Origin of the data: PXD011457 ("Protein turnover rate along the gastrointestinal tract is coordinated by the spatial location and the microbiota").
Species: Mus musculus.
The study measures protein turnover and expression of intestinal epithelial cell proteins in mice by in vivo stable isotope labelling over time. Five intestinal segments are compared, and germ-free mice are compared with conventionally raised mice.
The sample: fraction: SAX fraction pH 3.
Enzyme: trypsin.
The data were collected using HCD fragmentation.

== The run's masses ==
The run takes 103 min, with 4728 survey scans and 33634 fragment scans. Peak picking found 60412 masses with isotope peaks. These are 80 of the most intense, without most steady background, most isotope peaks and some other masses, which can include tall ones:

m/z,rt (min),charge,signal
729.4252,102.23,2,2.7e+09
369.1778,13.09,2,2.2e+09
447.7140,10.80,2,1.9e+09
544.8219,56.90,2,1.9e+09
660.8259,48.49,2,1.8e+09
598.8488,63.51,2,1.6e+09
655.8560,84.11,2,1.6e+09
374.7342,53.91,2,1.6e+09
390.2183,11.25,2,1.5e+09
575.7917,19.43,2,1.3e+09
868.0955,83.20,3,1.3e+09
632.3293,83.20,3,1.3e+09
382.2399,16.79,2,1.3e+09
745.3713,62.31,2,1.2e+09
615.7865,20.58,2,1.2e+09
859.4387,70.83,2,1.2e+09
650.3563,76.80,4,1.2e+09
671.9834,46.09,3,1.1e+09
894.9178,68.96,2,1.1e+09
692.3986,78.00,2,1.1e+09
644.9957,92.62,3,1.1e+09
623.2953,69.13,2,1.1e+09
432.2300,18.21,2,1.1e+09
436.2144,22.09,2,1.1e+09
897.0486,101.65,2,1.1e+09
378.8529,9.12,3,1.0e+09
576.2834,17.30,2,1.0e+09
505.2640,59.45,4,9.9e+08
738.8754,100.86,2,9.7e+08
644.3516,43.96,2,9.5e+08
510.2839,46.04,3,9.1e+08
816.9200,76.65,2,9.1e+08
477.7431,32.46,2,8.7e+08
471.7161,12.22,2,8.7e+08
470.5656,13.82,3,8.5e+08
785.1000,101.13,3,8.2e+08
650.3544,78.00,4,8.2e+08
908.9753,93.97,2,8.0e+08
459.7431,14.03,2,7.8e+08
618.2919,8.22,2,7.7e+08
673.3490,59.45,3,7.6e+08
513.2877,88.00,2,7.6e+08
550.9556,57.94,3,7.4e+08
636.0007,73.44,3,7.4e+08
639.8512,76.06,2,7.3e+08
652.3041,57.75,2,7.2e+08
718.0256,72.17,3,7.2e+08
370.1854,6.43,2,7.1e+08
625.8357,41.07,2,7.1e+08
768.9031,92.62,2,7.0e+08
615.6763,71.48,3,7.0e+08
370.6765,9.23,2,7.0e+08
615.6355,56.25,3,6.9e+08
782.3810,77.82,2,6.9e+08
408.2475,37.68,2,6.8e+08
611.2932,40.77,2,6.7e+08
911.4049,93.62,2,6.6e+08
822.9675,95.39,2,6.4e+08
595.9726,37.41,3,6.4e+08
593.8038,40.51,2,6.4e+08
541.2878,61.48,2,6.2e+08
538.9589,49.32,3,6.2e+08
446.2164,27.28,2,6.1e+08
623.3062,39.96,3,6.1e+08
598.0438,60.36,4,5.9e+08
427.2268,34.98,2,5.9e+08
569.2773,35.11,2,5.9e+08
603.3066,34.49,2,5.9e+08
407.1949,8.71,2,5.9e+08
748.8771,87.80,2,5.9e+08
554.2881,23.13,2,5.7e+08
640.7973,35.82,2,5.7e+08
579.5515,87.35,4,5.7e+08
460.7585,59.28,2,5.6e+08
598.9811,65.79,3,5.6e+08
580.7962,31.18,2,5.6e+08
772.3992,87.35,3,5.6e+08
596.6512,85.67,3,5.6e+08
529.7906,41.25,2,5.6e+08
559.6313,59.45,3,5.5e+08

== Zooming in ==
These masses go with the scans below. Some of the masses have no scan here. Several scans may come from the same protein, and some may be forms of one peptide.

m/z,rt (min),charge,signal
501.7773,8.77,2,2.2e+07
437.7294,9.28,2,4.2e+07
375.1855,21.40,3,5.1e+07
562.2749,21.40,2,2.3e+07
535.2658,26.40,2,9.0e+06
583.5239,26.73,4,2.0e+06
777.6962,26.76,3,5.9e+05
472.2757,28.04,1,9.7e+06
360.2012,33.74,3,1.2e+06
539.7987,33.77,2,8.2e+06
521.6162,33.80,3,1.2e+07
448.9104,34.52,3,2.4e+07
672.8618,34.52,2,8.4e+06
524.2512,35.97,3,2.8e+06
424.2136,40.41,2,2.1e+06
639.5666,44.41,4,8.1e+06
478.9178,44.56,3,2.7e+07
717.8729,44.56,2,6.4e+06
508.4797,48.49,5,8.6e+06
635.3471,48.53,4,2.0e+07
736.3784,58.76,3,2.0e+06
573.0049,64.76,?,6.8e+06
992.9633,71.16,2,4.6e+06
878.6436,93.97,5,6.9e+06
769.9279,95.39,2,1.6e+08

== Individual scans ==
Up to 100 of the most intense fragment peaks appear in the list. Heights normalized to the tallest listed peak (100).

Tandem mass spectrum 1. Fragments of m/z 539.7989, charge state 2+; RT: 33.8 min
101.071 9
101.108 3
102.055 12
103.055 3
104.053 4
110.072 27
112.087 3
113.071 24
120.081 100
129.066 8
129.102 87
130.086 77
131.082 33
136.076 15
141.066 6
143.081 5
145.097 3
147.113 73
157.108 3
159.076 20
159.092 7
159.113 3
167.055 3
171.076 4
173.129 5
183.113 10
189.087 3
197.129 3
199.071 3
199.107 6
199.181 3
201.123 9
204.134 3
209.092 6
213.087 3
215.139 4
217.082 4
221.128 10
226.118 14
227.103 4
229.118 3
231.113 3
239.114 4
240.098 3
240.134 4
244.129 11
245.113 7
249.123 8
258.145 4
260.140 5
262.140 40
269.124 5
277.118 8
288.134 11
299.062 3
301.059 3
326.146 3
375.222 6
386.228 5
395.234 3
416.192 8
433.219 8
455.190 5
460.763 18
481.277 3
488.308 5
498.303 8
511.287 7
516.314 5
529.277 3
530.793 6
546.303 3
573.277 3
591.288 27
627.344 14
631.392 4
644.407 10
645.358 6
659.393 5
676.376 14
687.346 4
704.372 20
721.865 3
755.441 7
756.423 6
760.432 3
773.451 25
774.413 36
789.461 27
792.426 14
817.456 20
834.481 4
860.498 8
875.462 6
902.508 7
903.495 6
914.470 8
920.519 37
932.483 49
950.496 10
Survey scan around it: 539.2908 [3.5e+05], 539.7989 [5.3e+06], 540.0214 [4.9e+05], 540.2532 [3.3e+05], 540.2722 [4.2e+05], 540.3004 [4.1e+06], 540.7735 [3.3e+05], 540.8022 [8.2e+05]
Top candidate: GTFERLLDK
Est. probability: 99%
From: Hepatocyte growth factor-regulated tyrosine kinase substrate (Hgs, Q99LI8)
Annotated peaks: 120.081 imm. F, 129.102 y1-H2O, 130.086 y1-NH3, 147.113 y1, 932.483 b8, 262.140 y2, 920.519 y7, 131.082 a2, 591.288 b5, 789.461 a7, 773.451 y6, 817.456 b7, 704.372 b6, 159.076 b2, 460.763 y7(2+), 676.376 a6, 102.055 imm. E, 244.129 y2-H2O, 288.134 b3-H2O, 644.407 y5, 221.128 internal TF-CO, 201.123 internal LD-CO, 498.303 internal RLLD, 914.470 b8-H2O, 249.123 internal TF, 433.219 internal FER, 277.118 internal FE, 755.441 y6-H2O, 902.508 y7-H2O, 245.113 y2-NH3, 511.287 y8(2+), 903.495 y7-NH3, 141.066 b2-H2O, 530.793 precursor-H2O(2+), 756.423 y6-NH3, 375.222 y3, 488.308 y4, 687.346 b6-NH3, 229.118 internal LD, 101.108 imm. K, 112.087 imm. R-NH3, 546.303 internal FERL, 231.113 internal TF-H2O, 573.277 b5-H2O

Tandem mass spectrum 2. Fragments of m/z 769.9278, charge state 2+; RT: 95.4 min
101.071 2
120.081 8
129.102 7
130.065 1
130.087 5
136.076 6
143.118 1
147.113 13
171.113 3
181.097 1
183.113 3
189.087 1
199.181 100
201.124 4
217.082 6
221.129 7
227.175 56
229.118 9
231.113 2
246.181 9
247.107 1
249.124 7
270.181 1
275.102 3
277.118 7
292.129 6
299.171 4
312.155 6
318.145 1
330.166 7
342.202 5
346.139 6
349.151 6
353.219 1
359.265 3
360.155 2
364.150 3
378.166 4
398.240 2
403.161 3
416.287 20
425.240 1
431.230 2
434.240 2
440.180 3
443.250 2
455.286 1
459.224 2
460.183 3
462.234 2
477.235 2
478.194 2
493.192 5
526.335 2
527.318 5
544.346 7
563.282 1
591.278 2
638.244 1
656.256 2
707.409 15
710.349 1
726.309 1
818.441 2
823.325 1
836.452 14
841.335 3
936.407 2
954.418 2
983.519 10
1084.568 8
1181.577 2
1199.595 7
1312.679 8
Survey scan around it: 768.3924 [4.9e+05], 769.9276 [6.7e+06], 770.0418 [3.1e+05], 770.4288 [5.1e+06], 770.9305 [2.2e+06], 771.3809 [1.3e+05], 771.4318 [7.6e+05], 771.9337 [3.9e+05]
Top candidate: LLLDTFEYQGLVK
Est. probability: 99%
From: Centromere protein V (Cenpv, Q9CXS4)
Annotated peaks: 199.181 a2, 227.175 b2, 416.287 y4, 707.409 y6, 836.452 y7, 147.113 y1, 983.519 y8, 246.181 y2, 229.118 internal LD, 1084.568 y9, 120.081 imm. F, 1312.679 y11, 277.118 internal FE, 249.124 internal TF, 330.166 internal LDT, 1199.595 y10, 544.346 y5, 129.102 y1-H2O, 221.129 internal TF-CO, 312.155 internal LDT-H2O, 349.151 internal YQG, 217.082 internal DT, 346.139 internal DTF-H2O, 292.129 internal YQ, 136.076 imm. Y, 130.087 y1-NH3, 527.318 y5-NH3, 342.202 internal LLD, 493.192 internal DTFE, 299.171 internal QGL, 201.124 internal LD-CO, 378.166 internal TFE, 171.113 internal GL, 364.150 internal DTF, 440.180 internal FEY, 359.265 y3, 818.441 y7-H2O, 462.234 internal YQGL, 1181.577 y10-H2O, 478.194 internal EYQG, 101.071 imm. Q, 443.250 internal LLDT, 477.235 internal LDTF, 231.113 internal TF-H2O, 398.240 internal QGLV, 360.155 internal TFE-H2O, 270.181 internal GLV, 189.087 internal DT-CO, 455.286 b4, 143.118 internal GL-CO

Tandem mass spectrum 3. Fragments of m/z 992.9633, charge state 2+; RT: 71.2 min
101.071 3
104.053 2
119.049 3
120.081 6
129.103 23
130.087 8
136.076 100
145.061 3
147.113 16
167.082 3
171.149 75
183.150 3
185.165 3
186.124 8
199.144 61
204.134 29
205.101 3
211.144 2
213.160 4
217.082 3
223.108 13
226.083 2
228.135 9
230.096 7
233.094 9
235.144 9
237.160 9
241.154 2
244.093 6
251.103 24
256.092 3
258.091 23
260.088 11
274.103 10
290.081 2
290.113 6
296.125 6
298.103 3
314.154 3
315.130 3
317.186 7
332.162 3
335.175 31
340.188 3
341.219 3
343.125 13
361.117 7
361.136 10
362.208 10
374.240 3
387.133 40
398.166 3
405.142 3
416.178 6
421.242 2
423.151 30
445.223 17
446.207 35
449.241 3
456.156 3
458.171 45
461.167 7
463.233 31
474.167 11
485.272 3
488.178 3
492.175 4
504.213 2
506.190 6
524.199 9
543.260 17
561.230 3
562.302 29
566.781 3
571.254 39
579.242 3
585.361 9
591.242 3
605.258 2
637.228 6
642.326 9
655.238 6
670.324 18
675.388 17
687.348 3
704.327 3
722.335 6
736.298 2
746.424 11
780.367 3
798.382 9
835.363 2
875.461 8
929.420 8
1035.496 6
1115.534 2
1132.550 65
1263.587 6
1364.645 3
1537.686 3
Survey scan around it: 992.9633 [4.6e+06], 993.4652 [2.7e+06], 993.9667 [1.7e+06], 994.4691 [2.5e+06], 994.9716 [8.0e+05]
Top candidate: VVYSGDTMPC[Carbamidomethyl]EALVQMGK
Est. probability: 99%
From: Zinc phosphodiesterase ELAC protein 2 (Elac2, Q80Y81)
Annotated peaks: 136.076 imm. Y, 171.149 a2, 1132.550 y10, 199.144 b2, 458.171 internal PC[Carbamidomethyl]EA, 387.133 internal PC[Carbamidomethyl]E, 571.254 internal PC[Carbamidomethyl]EAL, 446.207 y4-NH3, 463.233 y4, 335.175 y3, 423.151 internal YSGD, 204.134 y2, 562.302 y5, 251.103 internal YS, 258.091 internal PC[Carbamidomethyl], 129.103 y1-H2O, 670.324 internal PC[Carbamidomethyl]EALV, 675.388 y6, 445.223 y4-H2O, 147.113 y1, 223.108 internal YS-CO, 260.088 internal SGD, 746.424 y7, 274.103 internal GDT, 361.136 internal SGDT, 362.208 b3, 228.135 internal VQ, 233.094 internal TM, 130.087 y1-NH3, 186.124 y2-H2O, 875.461 y8, 361.117 internal C[Carbamidomethyl]EA, 230.096 internal PC[Carbamidomethyl]-CO, 722.335 b7, 1035.496 y9, 1263.587 y11, 213.160 internal LV, 405.142 internal GDTM, 566.781 y10(2+), 185.165 internal LV-CO, 101.071 imm. Q, 341.219 internal LVQ, 1364.645 y12, 217.082 internal DT, 256.092 internal GDT-H2O, 205.101 internal TM-CO, 145.061 internal SG, 449.241 b4, 704.327 b7-H2O, 421.242 a4, 290.081 internal C[Carbamidomethyl]E, 104.053 imm. M, 835.363 b8-H2O

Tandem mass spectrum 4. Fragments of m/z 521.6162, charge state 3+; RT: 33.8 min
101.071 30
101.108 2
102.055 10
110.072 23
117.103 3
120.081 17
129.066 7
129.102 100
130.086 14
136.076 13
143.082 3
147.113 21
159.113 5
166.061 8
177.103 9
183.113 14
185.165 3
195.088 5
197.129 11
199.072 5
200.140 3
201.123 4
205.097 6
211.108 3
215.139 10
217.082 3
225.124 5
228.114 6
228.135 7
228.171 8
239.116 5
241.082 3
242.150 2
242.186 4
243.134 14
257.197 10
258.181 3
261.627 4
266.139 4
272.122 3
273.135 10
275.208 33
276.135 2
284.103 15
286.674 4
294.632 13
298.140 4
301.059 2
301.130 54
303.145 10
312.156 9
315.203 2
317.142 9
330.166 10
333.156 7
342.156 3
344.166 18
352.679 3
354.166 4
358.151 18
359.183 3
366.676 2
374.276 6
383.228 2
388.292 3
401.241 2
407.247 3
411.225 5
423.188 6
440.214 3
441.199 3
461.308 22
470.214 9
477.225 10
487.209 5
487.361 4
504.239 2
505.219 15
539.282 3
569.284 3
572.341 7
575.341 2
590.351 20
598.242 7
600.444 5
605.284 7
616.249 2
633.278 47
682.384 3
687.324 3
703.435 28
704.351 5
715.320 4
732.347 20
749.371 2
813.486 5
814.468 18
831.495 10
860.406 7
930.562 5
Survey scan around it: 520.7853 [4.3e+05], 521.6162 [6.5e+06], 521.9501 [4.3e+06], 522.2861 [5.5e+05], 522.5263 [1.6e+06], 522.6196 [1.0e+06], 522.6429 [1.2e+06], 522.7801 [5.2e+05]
Top candidate: YHGFQVQLESVKK
Est. probability: 99%
From: Guanylate cyclase activator 2B (Guca2b, O09051)
Annotated peaks: 129.102 y1-H2O, 301.130 b2, 633.278 b5, 275.208 y2, 101.071 imm. Q, 703.435 y6, 110.072 imm. H, 461.308 y4, 147.113 y1, 590.351 y5, 732.347 b6, 358.151 b3, 814.468 y7-NH3, 120.081 imm. F, 505.219 b4, 130.086 y1-NH3, 243.134 internal LE, 136.076 imm. Y, 257.197 y2-H2O, 215.139 internal LE-CO, 477.225 a4, 273.135 a2, 831.495 y7, 102.055 imm. E, 330.166 internal LES, 312.156 internal LES-H2O, 177.103 internal GF-CO, 317.142 b5(2+), 470.214 internal HGFQ, 228.171 internal VK, 860.406 b7, 333.156 internal GFQ, 572.341 y5-H2O, 228.135 internal QV, 605.284 a5, 205.097 internal GF, 374.276 y3, 704.351 a6, 199.072 internal ES-H2O, 487.209 b4-H2O, 195.088 internal HG, 930.562 y8, 813.486 y7-H2O, 225.124 internal LE-H2O, 286.674 y5-H2O(2+), 715.320 b6-NH3, 217.082 internal ES, 342.156 internal HGF, 258.181 y2-NH3, 407.247 y7-H2O(2+), 200.140 internal QV-CO, 276.135 internal FQ, 366.676 b6(2+), 616.249 b5-NH3, 101.108 imm. K, 315.203 internal SVK, 242.150 internal QL

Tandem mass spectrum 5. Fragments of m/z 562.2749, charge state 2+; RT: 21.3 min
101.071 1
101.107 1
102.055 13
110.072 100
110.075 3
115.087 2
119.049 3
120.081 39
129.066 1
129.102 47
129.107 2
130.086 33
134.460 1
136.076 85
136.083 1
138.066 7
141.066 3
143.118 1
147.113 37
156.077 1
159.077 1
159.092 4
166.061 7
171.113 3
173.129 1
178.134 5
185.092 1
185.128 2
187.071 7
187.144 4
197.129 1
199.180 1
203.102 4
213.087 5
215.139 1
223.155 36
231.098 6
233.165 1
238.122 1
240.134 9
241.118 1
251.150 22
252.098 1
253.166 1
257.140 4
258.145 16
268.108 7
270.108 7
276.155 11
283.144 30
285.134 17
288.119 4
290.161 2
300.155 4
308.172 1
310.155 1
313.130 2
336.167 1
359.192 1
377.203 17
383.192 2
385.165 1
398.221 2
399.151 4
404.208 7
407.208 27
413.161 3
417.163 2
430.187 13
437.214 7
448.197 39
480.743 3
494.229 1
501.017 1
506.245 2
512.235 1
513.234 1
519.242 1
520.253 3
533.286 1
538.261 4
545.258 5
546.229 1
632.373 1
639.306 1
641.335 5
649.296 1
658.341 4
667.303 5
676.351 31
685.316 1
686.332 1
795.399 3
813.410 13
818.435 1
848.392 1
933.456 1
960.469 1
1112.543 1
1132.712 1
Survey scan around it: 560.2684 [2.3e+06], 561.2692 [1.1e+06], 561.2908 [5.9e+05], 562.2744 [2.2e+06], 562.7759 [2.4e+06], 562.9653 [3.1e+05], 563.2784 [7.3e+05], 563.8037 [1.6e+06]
Top candidate: YFHIGETEK
Est. probability: 99%
From: Transmembrane emp24 domain-containing protein 4 (Tmed4, Q8R1V4) (or a close relative)
Annotated peaks: 110.072 imm. H, 136.076 imm. Y, 129.102 y1-H2O, 448.197 b3, 120.081 imm. F, 147.113 y1, 223.155 internal HI-CO, 130.086 y1-NH3, 676.351 y6, 283.144 a2, 407.208 y7(2+), 251.150 internal HI, 285.134 internal FH, 377.203 y3, 258.145 y2-H2O, 813.410 y7, 102.055 imm. E, 430.187 b3-H2O, 276.155 y2, 187.071 internal GE, 437.214 internal HIGE, 270.108 internal GET-H2O, 231.098 internal ET, 545.258 y5-H2O, 213.087 internal ET-H2O, 288.119 internal GET, 203.102 internal ET-CO, 257.140 internal FH-CO, 300.155 internal IGE, 658.341 y6-H2O, 480.743 y8(2+), 795.399 y7-H2O, 171.113 internal IG, 506.245 y4, 417.163 internal GETE, 398.221 internal FHI, 143.118 internal IG-CO, 359.192 y3-H2O, 848.392 b7, 960.469 y8, 308.172 internal HIG, 159.077 internal GE-CO, 101.107 imm. K

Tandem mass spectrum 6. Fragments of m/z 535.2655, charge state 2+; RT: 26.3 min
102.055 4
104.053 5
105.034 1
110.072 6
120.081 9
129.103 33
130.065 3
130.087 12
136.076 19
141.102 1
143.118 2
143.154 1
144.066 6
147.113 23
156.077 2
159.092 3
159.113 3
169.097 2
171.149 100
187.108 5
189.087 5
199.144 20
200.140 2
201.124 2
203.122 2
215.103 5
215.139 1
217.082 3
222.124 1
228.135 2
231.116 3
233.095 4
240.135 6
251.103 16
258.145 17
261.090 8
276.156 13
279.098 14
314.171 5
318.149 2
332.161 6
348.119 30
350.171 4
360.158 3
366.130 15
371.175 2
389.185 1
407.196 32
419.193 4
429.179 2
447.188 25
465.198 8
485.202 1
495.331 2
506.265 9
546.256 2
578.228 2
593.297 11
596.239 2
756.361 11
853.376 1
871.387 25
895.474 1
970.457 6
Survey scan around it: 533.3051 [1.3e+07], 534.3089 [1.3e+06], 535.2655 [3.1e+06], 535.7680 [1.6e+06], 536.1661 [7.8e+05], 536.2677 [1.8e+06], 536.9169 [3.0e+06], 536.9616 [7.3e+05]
Top candidate: VVDYSVMEK
Est. probability: 99%
From: Baculoviral IAP repeat-containing protein 1a (Naip1, Q9QWK5)
Annotated peaks: 171.149 a2, 129.103 y1-H2O, 407.196 y3, 348.119 internal DYS-H2O, 871.387 y7, 447.188 internal SVME, 147.113 y1, 199.144 b2, 136.076 imm. Y, 258.145 y2-H2O, 251.103 internal YS, 366.130 internal DYS, 279.098 internal DY, 276.156 y2, 130.087 y1-NH3, 756.361 y6, 593.297 y5, 506.265 y4, 261.090 internal ME, 465.198 internal VDYS, 332.161 internal YSV-H2O, 970.457 y8, 187.108 internal SV, 314.171 b3, 104.053 imm. M, 215.103 internal VD, 102.055 imm. E, 233.095 internal ME-CO, 350.171 internal YSV, 231.116 internal VM, 360.158 internal VME, 159.113 internal SV-CO, 169.097 internal SV-H2O, 203.122 internal VM-CO, 318.149 internal SVM, 546.256 b5-H2O, 853.376 y7-H2O, 389.185 y3-H2O

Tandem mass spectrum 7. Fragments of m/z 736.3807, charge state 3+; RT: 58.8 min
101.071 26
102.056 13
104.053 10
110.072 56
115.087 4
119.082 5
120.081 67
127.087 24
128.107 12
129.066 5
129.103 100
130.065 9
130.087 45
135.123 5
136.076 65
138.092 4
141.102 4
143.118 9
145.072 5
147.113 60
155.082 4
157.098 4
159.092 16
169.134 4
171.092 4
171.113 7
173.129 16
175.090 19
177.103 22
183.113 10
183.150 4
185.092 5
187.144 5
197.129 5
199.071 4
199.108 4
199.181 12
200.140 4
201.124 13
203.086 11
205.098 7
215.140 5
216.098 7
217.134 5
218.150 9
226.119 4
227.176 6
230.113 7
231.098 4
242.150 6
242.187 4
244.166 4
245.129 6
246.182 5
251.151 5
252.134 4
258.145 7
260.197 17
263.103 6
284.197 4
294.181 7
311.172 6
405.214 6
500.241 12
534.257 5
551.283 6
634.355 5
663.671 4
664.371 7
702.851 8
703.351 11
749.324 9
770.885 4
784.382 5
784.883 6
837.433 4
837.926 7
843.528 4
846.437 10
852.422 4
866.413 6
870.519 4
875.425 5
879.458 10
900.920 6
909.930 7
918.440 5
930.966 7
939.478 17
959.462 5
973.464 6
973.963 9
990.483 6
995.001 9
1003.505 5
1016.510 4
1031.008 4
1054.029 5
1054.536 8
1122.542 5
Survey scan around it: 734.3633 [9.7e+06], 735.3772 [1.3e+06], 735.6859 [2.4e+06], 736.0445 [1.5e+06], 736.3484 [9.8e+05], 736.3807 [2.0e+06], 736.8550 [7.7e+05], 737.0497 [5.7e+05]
Top candidate: VTQWAEERDELFRQSLAK as its M+1 isotope
Est. probability: 90%
From: Kinesin-like protein KIF13A (Kif13a, Q9EQW7)
Annotated peaks: 129.103 y1-H2O, 120.081 imm. F, 147.113 y1, 130.087 y1-NH3, 101.071 imm. Q, 939.478 y15(2+), 173.129 a2, 159.092 imm. W, 102.056 imm. E, 201.124 b2, 846.437 y14(2+), 183.113 b2-H2O, 995.001 b16(2+), 218.150 y2, 1054.536 y17(2+) 13C, 930.966 y15-NH3(2+), 837.926 y14-NH3(2+), 311.172 b3-H2O, 1003.505 y16(2+), 1054.029 y17(2+), 837.433 y14-H2O(2+), 200.140 y2-H2O

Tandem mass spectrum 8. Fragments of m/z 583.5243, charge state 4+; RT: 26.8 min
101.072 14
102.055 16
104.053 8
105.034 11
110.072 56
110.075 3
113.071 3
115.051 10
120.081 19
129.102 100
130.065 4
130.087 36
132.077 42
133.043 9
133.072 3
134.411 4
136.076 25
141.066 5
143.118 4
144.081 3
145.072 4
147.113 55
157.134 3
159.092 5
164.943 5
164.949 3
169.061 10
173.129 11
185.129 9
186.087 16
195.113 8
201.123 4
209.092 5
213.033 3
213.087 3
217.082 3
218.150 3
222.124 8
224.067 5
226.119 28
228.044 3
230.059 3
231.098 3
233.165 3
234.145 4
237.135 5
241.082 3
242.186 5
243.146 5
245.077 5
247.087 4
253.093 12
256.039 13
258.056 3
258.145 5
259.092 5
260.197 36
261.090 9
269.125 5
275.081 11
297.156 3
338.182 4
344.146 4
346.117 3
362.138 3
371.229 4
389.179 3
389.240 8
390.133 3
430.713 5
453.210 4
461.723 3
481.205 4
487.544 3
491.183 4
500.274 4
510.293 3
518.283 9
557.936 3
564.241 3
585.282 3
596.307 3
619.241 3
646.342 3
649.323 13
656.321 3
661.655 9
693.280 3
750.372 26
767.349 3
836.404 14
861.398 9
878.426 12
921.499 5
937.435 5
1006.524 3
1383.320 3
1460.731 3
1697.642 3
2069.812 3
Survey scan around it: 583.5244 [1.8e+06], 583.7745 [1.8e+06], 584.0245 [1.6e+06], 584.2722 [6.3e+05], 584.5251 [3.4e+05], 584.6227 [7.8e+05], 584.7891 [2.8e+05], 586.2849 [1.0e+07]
Top candidate: NC[Carbamidomethyl]GQTVHDEVANKQTMEELK
Est. probability: 99%
From: Hepatocyte growth factor-regulated tyrosine kinase substrate (Hgs, Q99LI8)
Annotated peaks: 129.102 y1-H2O, 110.072 imm. H, 147.113 y1, 130.087 y1-NH3, 260.197 y2, 750.372 y6, 102.055 imm. E, 101.072 imm. Q, 836.404 y14(2+), 649.323 y5, 878.426 y7, 275.081 b2, 861.398 y7-NH3, 518.283 y4, 133.043 imm. C(cam), 104.053 imm. M, 389.240 y3, 242.186 y2-H2O, 430.713 y7-H2O(2+), 371.229 y3-H2O, 453.210 internal TVHD, 491.183 internal TMEE, 481.205 internal VHDE, 344.146 internal DEV, 500.274 y4-H2O, 247.087 a2, 338.182 internal TVH, 258.056 b2-NH3, 390.133 internal MEE, 362.138 internal TME, 596.307 y10(2+), 1006.524 y8, 557.936 y14(3+), 346.117 internal C[Carbamidomethyl]GQ

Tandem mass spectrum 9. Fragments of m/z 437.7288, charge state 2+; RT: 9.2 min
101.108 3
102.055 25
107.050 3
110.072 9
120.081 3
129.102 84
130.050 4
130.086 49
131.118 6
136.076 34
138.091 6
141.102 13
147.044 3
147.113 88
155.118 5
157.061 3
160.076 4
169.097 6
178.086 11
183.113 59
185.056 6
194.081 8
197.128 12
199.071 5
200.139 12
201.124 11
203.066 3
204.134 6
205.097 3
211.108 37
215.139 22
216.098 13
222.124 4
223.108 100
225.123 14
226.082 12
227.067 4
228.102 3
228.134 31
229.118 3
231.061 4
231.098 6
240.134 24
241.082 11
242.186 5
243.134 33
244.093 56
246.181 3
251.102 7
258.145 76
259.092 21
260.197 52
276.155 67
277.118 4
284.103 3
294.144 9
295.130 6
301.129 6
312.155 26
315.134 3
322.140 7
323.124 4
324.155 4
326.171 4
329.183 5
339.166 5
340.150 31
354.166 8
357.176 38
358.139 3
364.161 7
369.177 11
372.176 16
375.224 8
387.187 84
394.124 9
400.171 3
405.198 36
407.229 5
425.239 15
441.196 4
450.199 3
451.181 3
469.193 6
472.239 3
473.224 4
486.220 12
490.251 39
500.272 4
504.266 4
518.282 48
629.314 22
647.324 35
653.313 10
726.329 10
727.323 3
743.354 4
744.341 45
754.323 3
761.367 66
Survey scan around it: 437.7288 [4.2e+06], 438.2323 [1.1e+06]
Top candidate: LNELEEK
Est. probability: 99%
From: Guanylate cyclase activator 2B (Guca2b, O09051)
Annotated peaks: 147.113 y1, 387.187 y3-H2O, 129.102 y1-H2O, 258.145 y2-H2O, 276.155 y2, 761.367 y6, 244.093 internal NE, 130.086 y1-NH3, 518.282 y4, 744.341 y6-NH3, 357.176 b3, 211.108 b2-NH3, 405.198 y3, 647.324 y5, 243.134 internal EL, 228.134 b2, 340.150 b3-NH3, 102.055 imm. E, 215.139 internal EL-CO, 629.314 y5-H2O, 259.092 internal EE, 372.176 internal ELE, 225.123 internal EL-H2O, 216.098 internal NE-CO, 200.139 a2, 226.082 internal NE-H2O, 486.220 internal NELE, 241.082 internal EE-H2O, 354.166 internal ELE-H2O, 231.098 internal EE-CO, 339.166 b3-H2O, 329.183 a3, 743.354 y6-H2O, 500.272 y4-H2O, 101.108 imm. K

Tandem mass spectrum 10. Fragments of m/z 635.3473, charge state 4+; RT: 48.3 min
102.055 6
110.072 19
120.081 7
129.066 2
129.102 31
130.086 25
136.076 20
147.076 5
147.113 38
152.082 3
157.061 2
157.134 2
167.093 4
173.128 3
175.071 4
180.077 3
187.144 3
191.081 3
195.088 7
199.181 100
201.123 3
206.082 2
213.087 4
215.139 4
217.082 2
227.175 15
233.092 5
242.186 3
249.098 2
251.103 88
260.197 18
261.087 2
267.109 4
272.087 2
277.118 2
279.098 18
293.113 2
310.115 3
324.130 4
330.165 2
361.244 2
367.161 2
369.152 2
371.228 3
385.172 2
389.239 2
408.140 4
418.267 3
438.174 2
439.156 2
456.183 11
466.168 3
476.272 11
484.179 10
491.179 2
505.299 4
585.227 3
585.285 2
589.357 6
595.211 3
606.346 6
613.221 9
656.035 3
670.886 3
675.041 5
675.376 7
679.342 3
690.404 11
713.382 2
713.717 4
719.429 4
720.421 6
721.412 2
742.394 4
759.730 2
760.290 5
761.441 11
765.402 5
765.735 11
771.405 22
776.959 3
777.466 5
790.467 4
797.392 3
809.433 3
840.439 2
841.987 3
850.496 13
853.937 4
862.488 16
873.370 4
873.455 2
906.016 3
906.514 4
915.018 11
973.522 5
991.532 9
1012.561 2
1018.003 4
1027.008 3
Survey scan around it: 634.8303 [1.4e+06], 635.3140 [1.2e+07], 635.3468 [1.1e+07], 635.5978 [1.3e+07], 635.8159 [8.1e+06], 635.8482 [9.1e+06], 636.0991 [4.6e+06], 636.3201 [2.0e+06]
Top candidate: LISSDGHEFIVKREHALTSGTIK
Est. probability: 99%
From: Elongin-C (Eloc, P83940)
Annotated peaks: 199.181 a2, 147.113 y1, 129.102 y1-H2O, 130.086 y1-NH3, 771.405 y21(3+), 110.072 imm. H, 260.197 y2, 227.175 b2, 850.496 y15(2+), 915.018 y16(2+), 120.081 imm. F, 195.088 internal GH, 675.376 y18(3+) 13C, 720.421 y13(2+), 102.055 imm. E, 606.346 y6, 675.041 y18(3+), 147.076 internal SS-CO, 777.466 y14(2+) 13C, 175.071 internal SS, 742.394 y20(3+), 215.139 internal LT, 790.467 y8, 906.514 y16-H2O(2+) 13C, 505.299 y5, 713.717 y19(3+) 13C, 267.109 internal HE, 719.429 y7, 324.130 internal GHE, 167.093 internal GH-CO, 776.959 y14(2+), 656.035 y17(3+), 418.267 y4, 670.886 y12(2+), 187.144 internal LT-CO, 201.123 y4-NH3(2+), 242.186 y2-H2O, 310.115 internal DGH, 841.987 y15-NH3(2+), 906.016 y16-H2O(2+), 361.244 y3, 157.061 internal SS-H2O, 439.156 internal DGHE, 713.382 y19(3+), 249.098 internal HE-H2O, 277.118 internal EF
Looks chimeric with: DYETATLSEIK, 2+, precursor 635.31. Ions: 279.098 b2, 389.239 y3, 408.140 b3, 476.272 y4, 589.357 y5, 690.404 y6, 761.441 y7, 862.488 y8, 991.532 y9

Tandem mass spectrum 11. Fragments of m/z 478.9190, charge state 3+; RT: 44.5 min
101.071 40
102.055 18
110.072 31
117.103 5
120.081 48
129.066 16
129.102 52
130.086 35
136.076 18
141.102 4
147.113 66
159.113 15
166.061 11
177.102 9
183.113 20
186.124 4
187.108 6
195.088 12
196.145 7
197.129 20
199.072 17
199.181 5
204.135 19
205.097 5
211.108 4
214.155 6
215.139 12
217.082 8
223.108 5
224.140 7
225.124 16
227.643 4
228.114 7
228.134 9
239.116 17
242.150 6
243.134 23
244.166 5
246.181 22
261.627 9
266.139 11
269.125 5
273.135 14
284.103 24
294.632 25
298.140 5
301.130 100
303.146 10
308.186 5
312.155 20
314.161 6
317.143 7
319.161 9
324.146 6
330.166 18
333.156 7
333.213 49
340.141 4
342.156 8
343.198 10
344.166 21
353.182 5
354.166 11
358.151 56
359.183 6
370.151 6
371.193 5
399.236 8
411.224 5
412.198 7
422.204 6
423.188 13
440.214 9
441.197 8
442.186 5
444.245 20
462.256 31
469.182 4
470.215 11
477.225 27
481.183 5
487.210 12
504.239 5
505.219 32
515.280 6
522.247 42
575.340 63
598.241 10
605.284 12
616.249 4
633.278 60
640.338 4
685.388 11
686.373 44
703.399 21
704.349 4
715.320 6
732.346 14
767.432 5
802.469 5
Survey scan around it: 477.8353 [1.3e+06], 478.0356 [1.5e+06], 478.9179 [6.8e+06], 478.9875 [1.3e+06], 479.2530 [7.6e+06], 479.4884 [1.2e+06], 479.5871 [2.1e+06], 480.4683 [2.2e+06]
Relative to scan 4, the neutral mass is about 128.09 Da lighter. The peaks in common include that scan's b2, b3, b4, b5, b5(2+), b6 and y1. Shifted by that mass: that scan's y3 to 246.181 (y2 here), y4 to 333.213 (y3 here), y5 to 462.256 (y4 here), y6 to 575.340 (y5 here), y7 to 703.399 (y6 here).
Top candidate: YHGFQVQLESVK
Est. probability: 99%
From: Guanylate cyclase activator 2B (Guca2b, O09051)
Annotated peaks: 301.130 b2, 147.113 y1, 575.340 y5, 633.278 b5, 358.151 b3, 129.102 y1-H2O, 333.213 y3, 120.081 imm. F, 686.373 y6-NH3, 101.071 imm. Q, 130.086 y1-NH3, 505.219 b4, 462.256 y4, 110.072 imm. H, 477.225 a4, 243.134 internal LE, 246.181 y2, 703.399 y6, 312.155 internal LES-H2O, 444.245 y4-H2O, 136.076 imm. Y, 102.055 imm. E, 330.166 internal LES, 199.072 internal ES-H2O, 225.124 internal LE-H2O, 159.113 internal SV-CO, 732.346 b6, 273.135 a2, 215.139 internal LE-CO, 195.088 internal HG, 605.284 a5, 487.210 b4-H2O, 470.215 internal HGFQ, 685.388 y6-H2O, 343.198 y6-H2O(2+), 228.134 internal QV, 177.102 internal GF-CO, 342.156 internal HGF, 217.082 internal ES, 317.143 b5(2+), 333.156 internal GFQ, 214.155 internal QL-CO, 187.108 internal SV, 242.150 internal QL, 715.320 b6-NH3, 205.097 internal GF, 371.193 internal QLE, 353.182 internal QLE-H2O, 802.469 y7, 340.141 b3-H2O, 704.349 a6, 616.249 b5-NH3

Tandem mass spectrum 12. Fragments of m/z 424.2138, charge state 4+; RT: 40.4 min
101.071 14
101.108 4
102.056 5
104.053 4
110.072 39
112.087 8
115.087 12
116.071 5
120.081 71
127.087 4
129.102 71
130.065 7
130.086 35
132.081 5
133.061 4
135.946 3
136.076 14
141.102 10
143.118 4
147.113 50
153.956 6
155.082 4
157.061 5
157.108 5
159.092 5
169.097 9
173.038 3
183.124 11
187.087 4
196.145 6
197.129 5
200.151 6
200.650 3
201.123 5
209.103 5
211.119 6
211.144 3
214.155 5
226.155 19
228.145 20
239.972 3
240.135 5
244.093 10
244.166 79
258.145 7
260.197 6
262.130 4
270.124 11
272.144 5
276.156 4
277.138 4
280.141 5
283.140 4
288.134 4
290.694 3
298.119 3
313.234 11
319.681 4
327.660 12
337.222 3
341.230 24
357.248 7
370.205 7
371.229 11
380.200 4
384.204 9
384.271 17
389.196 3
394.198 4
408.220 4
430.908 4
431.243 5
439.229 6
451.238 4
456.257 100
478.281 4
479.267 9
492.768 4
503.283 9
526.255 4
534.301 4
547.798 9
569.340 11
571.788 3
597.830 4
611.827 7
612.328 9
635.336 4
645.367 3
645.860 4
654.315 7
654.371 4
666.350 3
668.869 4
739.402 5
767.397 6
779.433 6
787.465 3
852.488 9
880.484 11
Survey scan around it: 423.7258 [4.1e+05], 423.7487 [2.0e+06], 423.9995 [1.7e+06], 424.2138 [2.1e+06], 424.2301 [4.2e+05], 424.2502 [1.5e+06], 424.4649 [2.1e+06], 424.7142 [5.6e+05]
Top candidate: AAHGFKGPYDFDQIK
Est. probability: 80%
Other contenders: other (prob. 20%)
From: WD repeat-containing protein 44 (Wdr44, Q6NVE8), if the peptide is right
Annotated peaks: 129.102 y1-H2O, 120.081 imm. F, 147.113 y1, 110.072 imm. H, 130.086 y1-NH3, 136.076 imm. Y, 101.071 imm. Q, 115.087 a2, 371.229 y3-NH3, 503.283 y4, 612.328 b6, 260.197 y2, 280.141 b3, 101.108 imm. K, 262.130 b3-H2O
Looks chimeric with: RALDLTMRHQILPK, 4+, precursor 423.75. Ions: 228.145 b2, 244.166 y2, 341.230 b3, 357.248 y3, 456.257 b4, 569.340 b5

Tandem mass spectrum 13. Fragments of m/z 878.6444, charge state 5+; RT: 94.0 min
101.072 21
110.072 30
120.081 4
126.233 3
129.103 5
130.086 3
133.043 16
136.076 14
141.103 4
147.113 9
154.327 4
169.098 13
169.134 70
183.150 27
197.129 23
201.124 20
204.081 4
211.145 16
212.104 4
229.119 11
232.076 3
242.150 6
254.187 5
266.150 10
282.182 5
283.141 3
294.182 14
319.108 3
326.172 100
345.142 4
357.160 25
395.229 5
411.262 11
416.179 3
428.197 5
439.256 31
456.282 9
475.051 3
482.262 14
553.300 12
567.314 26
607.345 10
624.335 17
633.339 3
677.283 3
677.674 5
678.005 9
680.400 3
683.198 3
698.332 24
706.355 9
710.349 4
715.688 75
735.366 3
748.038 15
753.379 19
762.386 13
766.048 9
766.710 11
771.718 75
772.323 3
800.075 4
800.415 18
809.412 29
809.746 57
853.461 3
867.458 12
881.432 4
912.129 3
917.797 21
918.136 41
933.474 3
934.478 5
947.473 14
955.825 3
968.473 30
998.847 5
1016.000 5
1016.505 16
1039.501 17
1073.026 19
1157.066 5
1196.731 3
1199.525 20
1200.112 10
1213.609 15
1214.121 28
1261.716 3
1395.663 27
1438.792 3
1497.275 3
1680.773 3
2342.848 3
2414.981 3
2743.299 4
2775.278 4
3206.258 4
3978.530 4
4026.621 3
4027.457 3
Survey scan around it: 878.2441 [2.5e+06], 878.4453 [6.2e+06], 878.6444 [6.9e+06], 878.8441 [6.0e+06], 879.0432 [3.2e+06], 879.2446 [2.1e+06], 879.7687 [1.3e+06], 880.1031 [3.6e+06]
Top candidate: EMSNPQPRRSGLLPAVC[Carbamidomethyl]HNPALPLDLQPVC[Carbamidomethyl]ASQEAASTFK as its M+2 isotope
Est. probability: 98%
From: Guanylate cyclase activator 2B (Guca2b, O09051)
Annotated peaks: 326.172 internal PLD, 715.688 b19(3+), 771.718 b21(3+), 809.746 b22(3+) 13C, 918.136 b25(3+) 13C, 439.256 internal LPLD, 110.072 imm. H, 968.473 y9, 809.412 b22(3+), 1214.121 b22(2+) 13C, 1395.663 y13, 567.314 internal PLDLQ, 357.160 internal PVC[Carbamidomethyl], 698.332 y13(2+), 917.797 b25(3+), 101.072 imm. Q, 1199.525 y11, 753.379 y7, 1073.026 b19(2+), 624.335 y6, 1039.501 y10, 133.043 imm. C(cam), 1016.505 b18(2+) 13C, 1213.609 b22(2+), 748.038 b20(3+), 482.262 y4, 947.473 b17(2+), 294.182 y2, 867.458 b16(2+), 553.300 y5, 607.345 internal PALPLD, 678.005 b18(3+) 13C, 147.113 y1, 1157.066 b21(2+), 1016.000 b18(2+), 395.229 y3, 282.182 internal LPA, 428.197 internal PAVC[Carbamidomethyl], 129.103 y1-H2O, 677.674 b18(3+), 881.432 y8, 345.142 internal SQE, 120.081 imm. F, 283.141 internal NPA, 416.179 internal ASQE, 735.366 y7-H2O, 130.086 y1-NH3, 319.108 internal C[Carbamidomethyl]AS

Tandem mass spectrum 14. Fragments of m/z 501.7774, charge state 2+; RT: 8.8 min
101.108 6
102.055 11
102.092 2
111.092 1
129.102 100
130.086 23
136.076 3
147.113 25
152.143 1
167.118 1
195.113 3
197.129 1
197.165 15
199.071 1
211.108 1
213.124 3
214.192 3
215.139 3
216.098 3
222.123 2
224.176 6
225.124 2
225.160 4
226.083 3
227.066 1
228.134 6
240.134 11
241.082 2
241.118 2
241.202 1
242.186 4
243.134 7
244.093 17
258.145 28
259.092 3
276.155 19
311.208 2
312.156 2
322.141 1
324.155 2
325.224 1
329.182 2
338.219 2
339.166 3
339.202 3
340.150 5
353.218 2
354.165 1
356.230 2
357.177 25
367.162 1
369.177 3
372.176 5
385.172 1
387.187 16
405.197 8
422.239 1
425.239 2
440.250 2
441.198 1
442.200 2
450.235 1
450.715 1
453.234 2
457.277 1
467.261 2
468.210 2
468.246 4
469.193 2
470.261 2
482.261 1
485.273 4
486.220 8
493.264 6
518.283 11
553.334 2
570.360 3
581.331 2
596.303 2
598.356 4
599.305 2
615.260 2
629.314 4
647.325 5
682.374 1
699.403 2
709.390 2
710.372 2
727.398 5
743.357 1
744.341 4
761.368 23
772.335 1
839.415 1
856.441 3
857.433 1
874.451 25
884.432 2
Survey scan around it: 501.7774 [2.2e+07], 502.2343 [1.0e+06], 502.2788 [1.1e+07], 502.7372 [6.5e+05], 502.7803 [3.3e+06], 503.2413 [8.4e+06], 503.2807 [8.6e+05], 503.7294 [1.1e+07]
Against scan 9, the neutral mass is about 128.10 Da heavier. The peaks in common include that scan's y1, y2, y3, y4, y5 and y6. Moved by the same mass: scan 9's b2 to 356.230 (b3 here), b3 to 485.273 (b4 here).
Top candidate: KLNELEEK
Est. probability: 99%
From: Guanylate cyclase activator 2B (Guca2b, O09051)
Annotated peaks: 129.102 y1-H2O, 258.145 y2-H2O, 147.113 y1, 874.451 y7, 357.177 internal LNE, 130.086 y1-NH3, 761.368 y6, 276.155 y2, 244.093 internal NE, 387.187 y3-H2O, 102.055 imm. E, 518.283 y4, 486.220 internal NELE, 405.197 y3, 243.134 internal EL, 224.176 b2-H2O, 101.108 a1, 228.134 internal LN, 493.264 precursor-NH3(2+), 372.176 internal ELE, 727.398 b6, 647.325 y5, 468.246 b4-NH3, 225.160 b2-NH3, 598.356 b5, 242.186 b2, 485.273 b4, 744.341 y6-NH3, 629.314 y5-H2O, 570.360 a5, 259.092 internal EE, 214.192 a2, 339.166 internal LNE-H2O, 216.098 internal NE-CO, 856.441 b7, 339.202 b3-NH3, 226.083 internal NE-H2O, 215.139 internal EL-CO, 710.372 b6-NH3, 470.261 internal LNEL, 467.261 b4-H2O, 225.124 internal EL-H2O, 581.331 b5-NH3, 338.219 b3-H2O, 241.082 internal EE-H2O, 709.390 b6-H2O, 356.230 b3, 699.403 a6, 743.357 y6-H2O, 457.277 a4, 354.165 internal ELE-H2O, 839.415 b7-NH3, 857.433 y7-NH3

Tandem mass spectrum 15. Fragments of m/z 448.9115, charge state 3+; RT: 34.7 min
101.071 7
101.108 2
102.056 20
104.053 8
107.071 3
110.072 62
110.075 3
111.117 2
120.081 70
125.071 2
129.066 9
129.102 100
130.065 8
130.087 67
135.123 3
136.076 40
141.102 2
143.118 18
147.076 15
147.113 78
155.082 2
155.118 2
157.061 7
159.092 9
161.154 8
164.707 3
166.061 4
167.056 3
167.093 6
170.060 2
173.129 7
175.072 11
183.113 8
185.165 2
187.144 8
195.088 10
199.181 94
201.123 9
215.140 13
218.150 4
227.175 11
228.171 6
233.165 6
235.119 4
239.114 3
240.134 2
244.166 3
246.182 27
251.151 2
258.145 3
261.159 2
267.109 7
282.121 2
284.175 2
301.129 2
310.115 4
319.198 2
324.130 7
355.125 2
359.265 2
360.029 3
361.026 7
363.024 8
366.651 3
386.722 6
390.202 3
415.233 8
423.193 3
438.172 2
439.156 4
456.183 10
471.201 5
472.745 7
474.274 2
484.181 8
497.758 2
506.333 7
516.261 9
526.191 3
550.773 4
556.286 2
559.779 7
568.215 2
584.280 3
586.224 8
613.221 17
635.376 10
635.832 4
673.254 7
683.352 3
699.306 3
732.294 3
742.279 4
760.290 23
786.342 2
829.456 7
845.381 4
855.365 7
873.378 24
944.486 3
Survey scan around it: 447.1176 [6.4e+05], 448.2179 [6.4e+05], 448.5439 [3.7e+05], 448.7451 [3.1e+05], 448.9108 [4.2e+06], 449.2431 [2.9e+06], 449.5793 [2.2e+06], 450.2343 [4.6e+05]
Top candidate: LISSDGHEFIVK
Est. probability: 99%
From: Elongin-C (Eloc, P83940)
Annotated peaks: 129.102 y1-H2O, 199.181 a2, 147.113 y1, 120.081 imm. F, 130.087 y1-NH3, 110.072 imm. H, 246.182 y2, 102.056 imm. E, 147.076 internal SS-CO, 227.175 b2, 175.072 internal SS, 195.088 internal GH, 635.376 y5, 516.261 b5, 201.123 internal IS, 415.233 y7(2+), 183.113 internal IS-H2O, 829.456 y7, 173.129 internal IS-CO, 559.779 y10(2+), 506.333 y4, 267.109 internal HE, 324.130 internal GHE, 157.061 internal SS-H2O, 472.745 y8(2+), 228.171 y2-H2O, 386.722 y6(2+), 233.165 internal FI-CO, 167.093 internal GH-CO, 471.201 internal GHEF, 439.156 internal DGHE, 310.115 internal DGH, 550.773 y10-H2O(2+), 944.486 y8, 239.114 internal HE-CO, 390.202 internal EFI, 359.265 y3, 101.108 imm. K, 261.159 internal FI

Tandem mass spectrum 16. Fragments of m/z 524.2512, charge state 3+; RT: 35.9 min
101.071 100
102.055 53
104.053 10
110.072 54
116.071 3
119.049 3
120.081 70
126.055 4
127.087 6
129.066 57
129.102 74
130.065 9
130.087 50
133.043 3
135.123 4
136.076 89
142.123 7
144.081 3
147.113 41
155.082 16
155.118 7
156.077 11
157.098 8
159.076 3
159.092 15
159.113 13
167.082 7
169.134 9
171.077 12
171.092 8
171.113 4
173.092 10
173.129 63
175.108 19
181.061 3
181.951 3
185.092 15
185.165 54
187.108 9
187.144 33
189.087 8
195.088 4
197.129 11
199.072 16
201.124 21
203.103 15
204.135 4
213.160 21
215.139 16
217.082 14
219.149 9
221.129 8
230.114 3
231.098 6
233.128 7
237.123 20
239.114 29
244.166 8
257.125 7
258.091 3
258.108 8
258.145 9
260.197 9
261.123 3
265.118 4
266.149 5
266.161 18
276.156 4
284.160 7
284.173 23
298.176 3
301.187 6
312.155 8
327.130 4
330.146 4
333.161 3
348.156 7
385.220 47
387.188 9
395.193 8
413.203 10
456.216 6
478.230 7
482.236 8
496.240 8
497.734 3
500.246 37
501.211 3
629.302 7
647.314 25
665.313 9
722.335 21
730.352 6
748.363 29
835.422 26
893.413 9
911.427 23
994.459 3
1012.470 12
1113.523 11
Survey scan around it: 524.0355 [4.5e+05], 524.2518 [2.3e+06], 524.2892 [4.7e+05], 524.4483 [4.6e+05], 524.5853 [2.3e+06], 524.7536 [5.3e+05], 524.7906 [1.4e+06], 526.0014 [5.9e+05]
Top candidate: GAESITTYTFN[Deamidated]THK
Est. probability: 99%
From: Centromere protein V (Cenpv, Q9CXS4)
Annotated peaks: 101.071 a2, 136.076 imm. Y, 129.102 y1-H2O, 120.081 imm. F, 173.129 internal SI-CO, 129.066 b2, 110.072 imm. H, 102.055 imm. E, 130.087 y1-NH3, 385.220 y3, 147.113 y1, 500.246 y4, 187.144 internal IT-CO, 748.363 y6, 239.114 internal TH, 647.314 y5, 911.427 y7, 284.173 y2, 201.124 internal SI, 237.123 internal TY-CO, 175.108 internal TT-CO, 266.161 y2-H2O, 199.072 internal ES-H2O, 215.139 internal IT, 185.092 internal TT-H2O, 203.103 internal TT, 217.082 internal ES, 1012.470 y8, 197.129 internal IT-H2O, 1113.523 y9, 893.413 y7-H2O, 258.108 b3, 189.087 internal ES-CO, 482.236 y4-H2O, 629.302 y5-H2O, 730.352 y6-H2O, 456.216 y7(2+), 265.118 internal TY, 327.130 b4-H2O, 501.211 internal FN[Deamidated]TH, 230.114 a3, 497.734 y8-H2O(2+), 994.459 y8-H2O

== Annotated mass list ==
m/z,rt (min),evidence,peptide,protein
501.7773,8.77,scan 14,KLNELEEK,Guca2b
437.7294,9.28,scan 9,LNELEEK,Guca2b
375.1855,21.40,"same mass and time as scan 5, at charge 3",YFHIGETEK,Tmed4 (or a close relative)
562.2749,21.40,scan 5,YFHIGETEK,Tmed4 (or a close relative)
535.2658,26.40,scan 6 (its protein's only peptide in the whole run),VVDYSVMEK,Naip1 (rests on one peptide)
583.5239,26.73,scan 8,NC[Carbamidomethyl]GQTVHDEVANKQTMEELK,Hgs
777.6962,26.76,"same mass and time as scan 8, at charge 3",NC[Carbamidomethyl]GQTVHDEVANKQTMEELK,Hgs
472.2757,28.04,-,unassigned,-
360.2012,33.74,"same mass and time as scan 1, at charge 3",GTFERLLDK,Hgs
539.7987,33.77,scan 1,GTFERLLDK,Hgs
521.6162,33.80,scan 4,YHGFQVQLESVKK,Guca2b
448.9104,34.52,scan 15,LISSDGHEFIVK,Eloc
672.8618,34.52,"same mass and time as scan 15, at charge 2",LISSDGHEFIVK,Eloc
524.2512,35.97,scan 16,GAESITTYTFN[Deamidated]THK,Cenpv
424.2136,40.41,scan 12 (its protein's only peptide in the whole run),AAHGFKGPYDFDQIK (uncertain),"Wdr44, if the peptide is right (rests on one peptide)"
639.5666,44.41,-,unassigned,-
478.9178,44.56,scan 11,YHGFQVQLESVK,Guca2b
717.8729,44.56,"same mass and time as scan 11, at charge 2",YHGFQVQLESVK,Guca2b
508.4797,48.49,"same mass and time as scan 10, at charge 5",LISSDGHEFIVKREHALTSGTIK,Eloc
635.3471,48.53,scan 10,LISSDGHEFIVKREHALTSGTIK,Eloc
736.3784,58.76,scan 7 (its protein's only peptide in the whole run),VTQWAEERDELFRQSLAK as its M+1 isotope,Kif13a (rests on one peptide)
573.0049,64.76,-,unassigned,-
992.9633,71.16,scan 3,VVYSGDTMPC[Carbamidomethyl]EALVQMGK,Elac2
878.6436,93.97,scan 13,EMSNPQPRRSGLLPAVC[Carbamidomethyl]HNPALPLDLQPVC[Carbamidomethyl]ASQEAASTFK as its M+2 isotope,Guca2b
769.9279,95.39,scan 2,LLLDTFEYQGLVK,Cenpv

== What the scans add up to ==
- Scans 1 and 8: 2 peptides of Hepatocyte growth factor-regulated tyrosine kinase substrate (Hgs, Q99LI8). These scans cover residues 6-14 and 74-93 of its 775 residues.
- Scans 2 and 16: 2 peptides of Centromere protein V (Cenpv, Q9CXS4). These scans cover residues 112-124 and 174-187 of its 252 residues.
- Scans 4, 9, 11, 13 and 14: 5 peptides of Guanylate cyclase activator 2B (Guca2b, O09051). These scans cover residues 26-85 of its 106 residues.
- Scans 10 and 15: 2 peptides of Elongin-C (Eloc, P83940). These scans cover residues 21-43 of its 112 residues.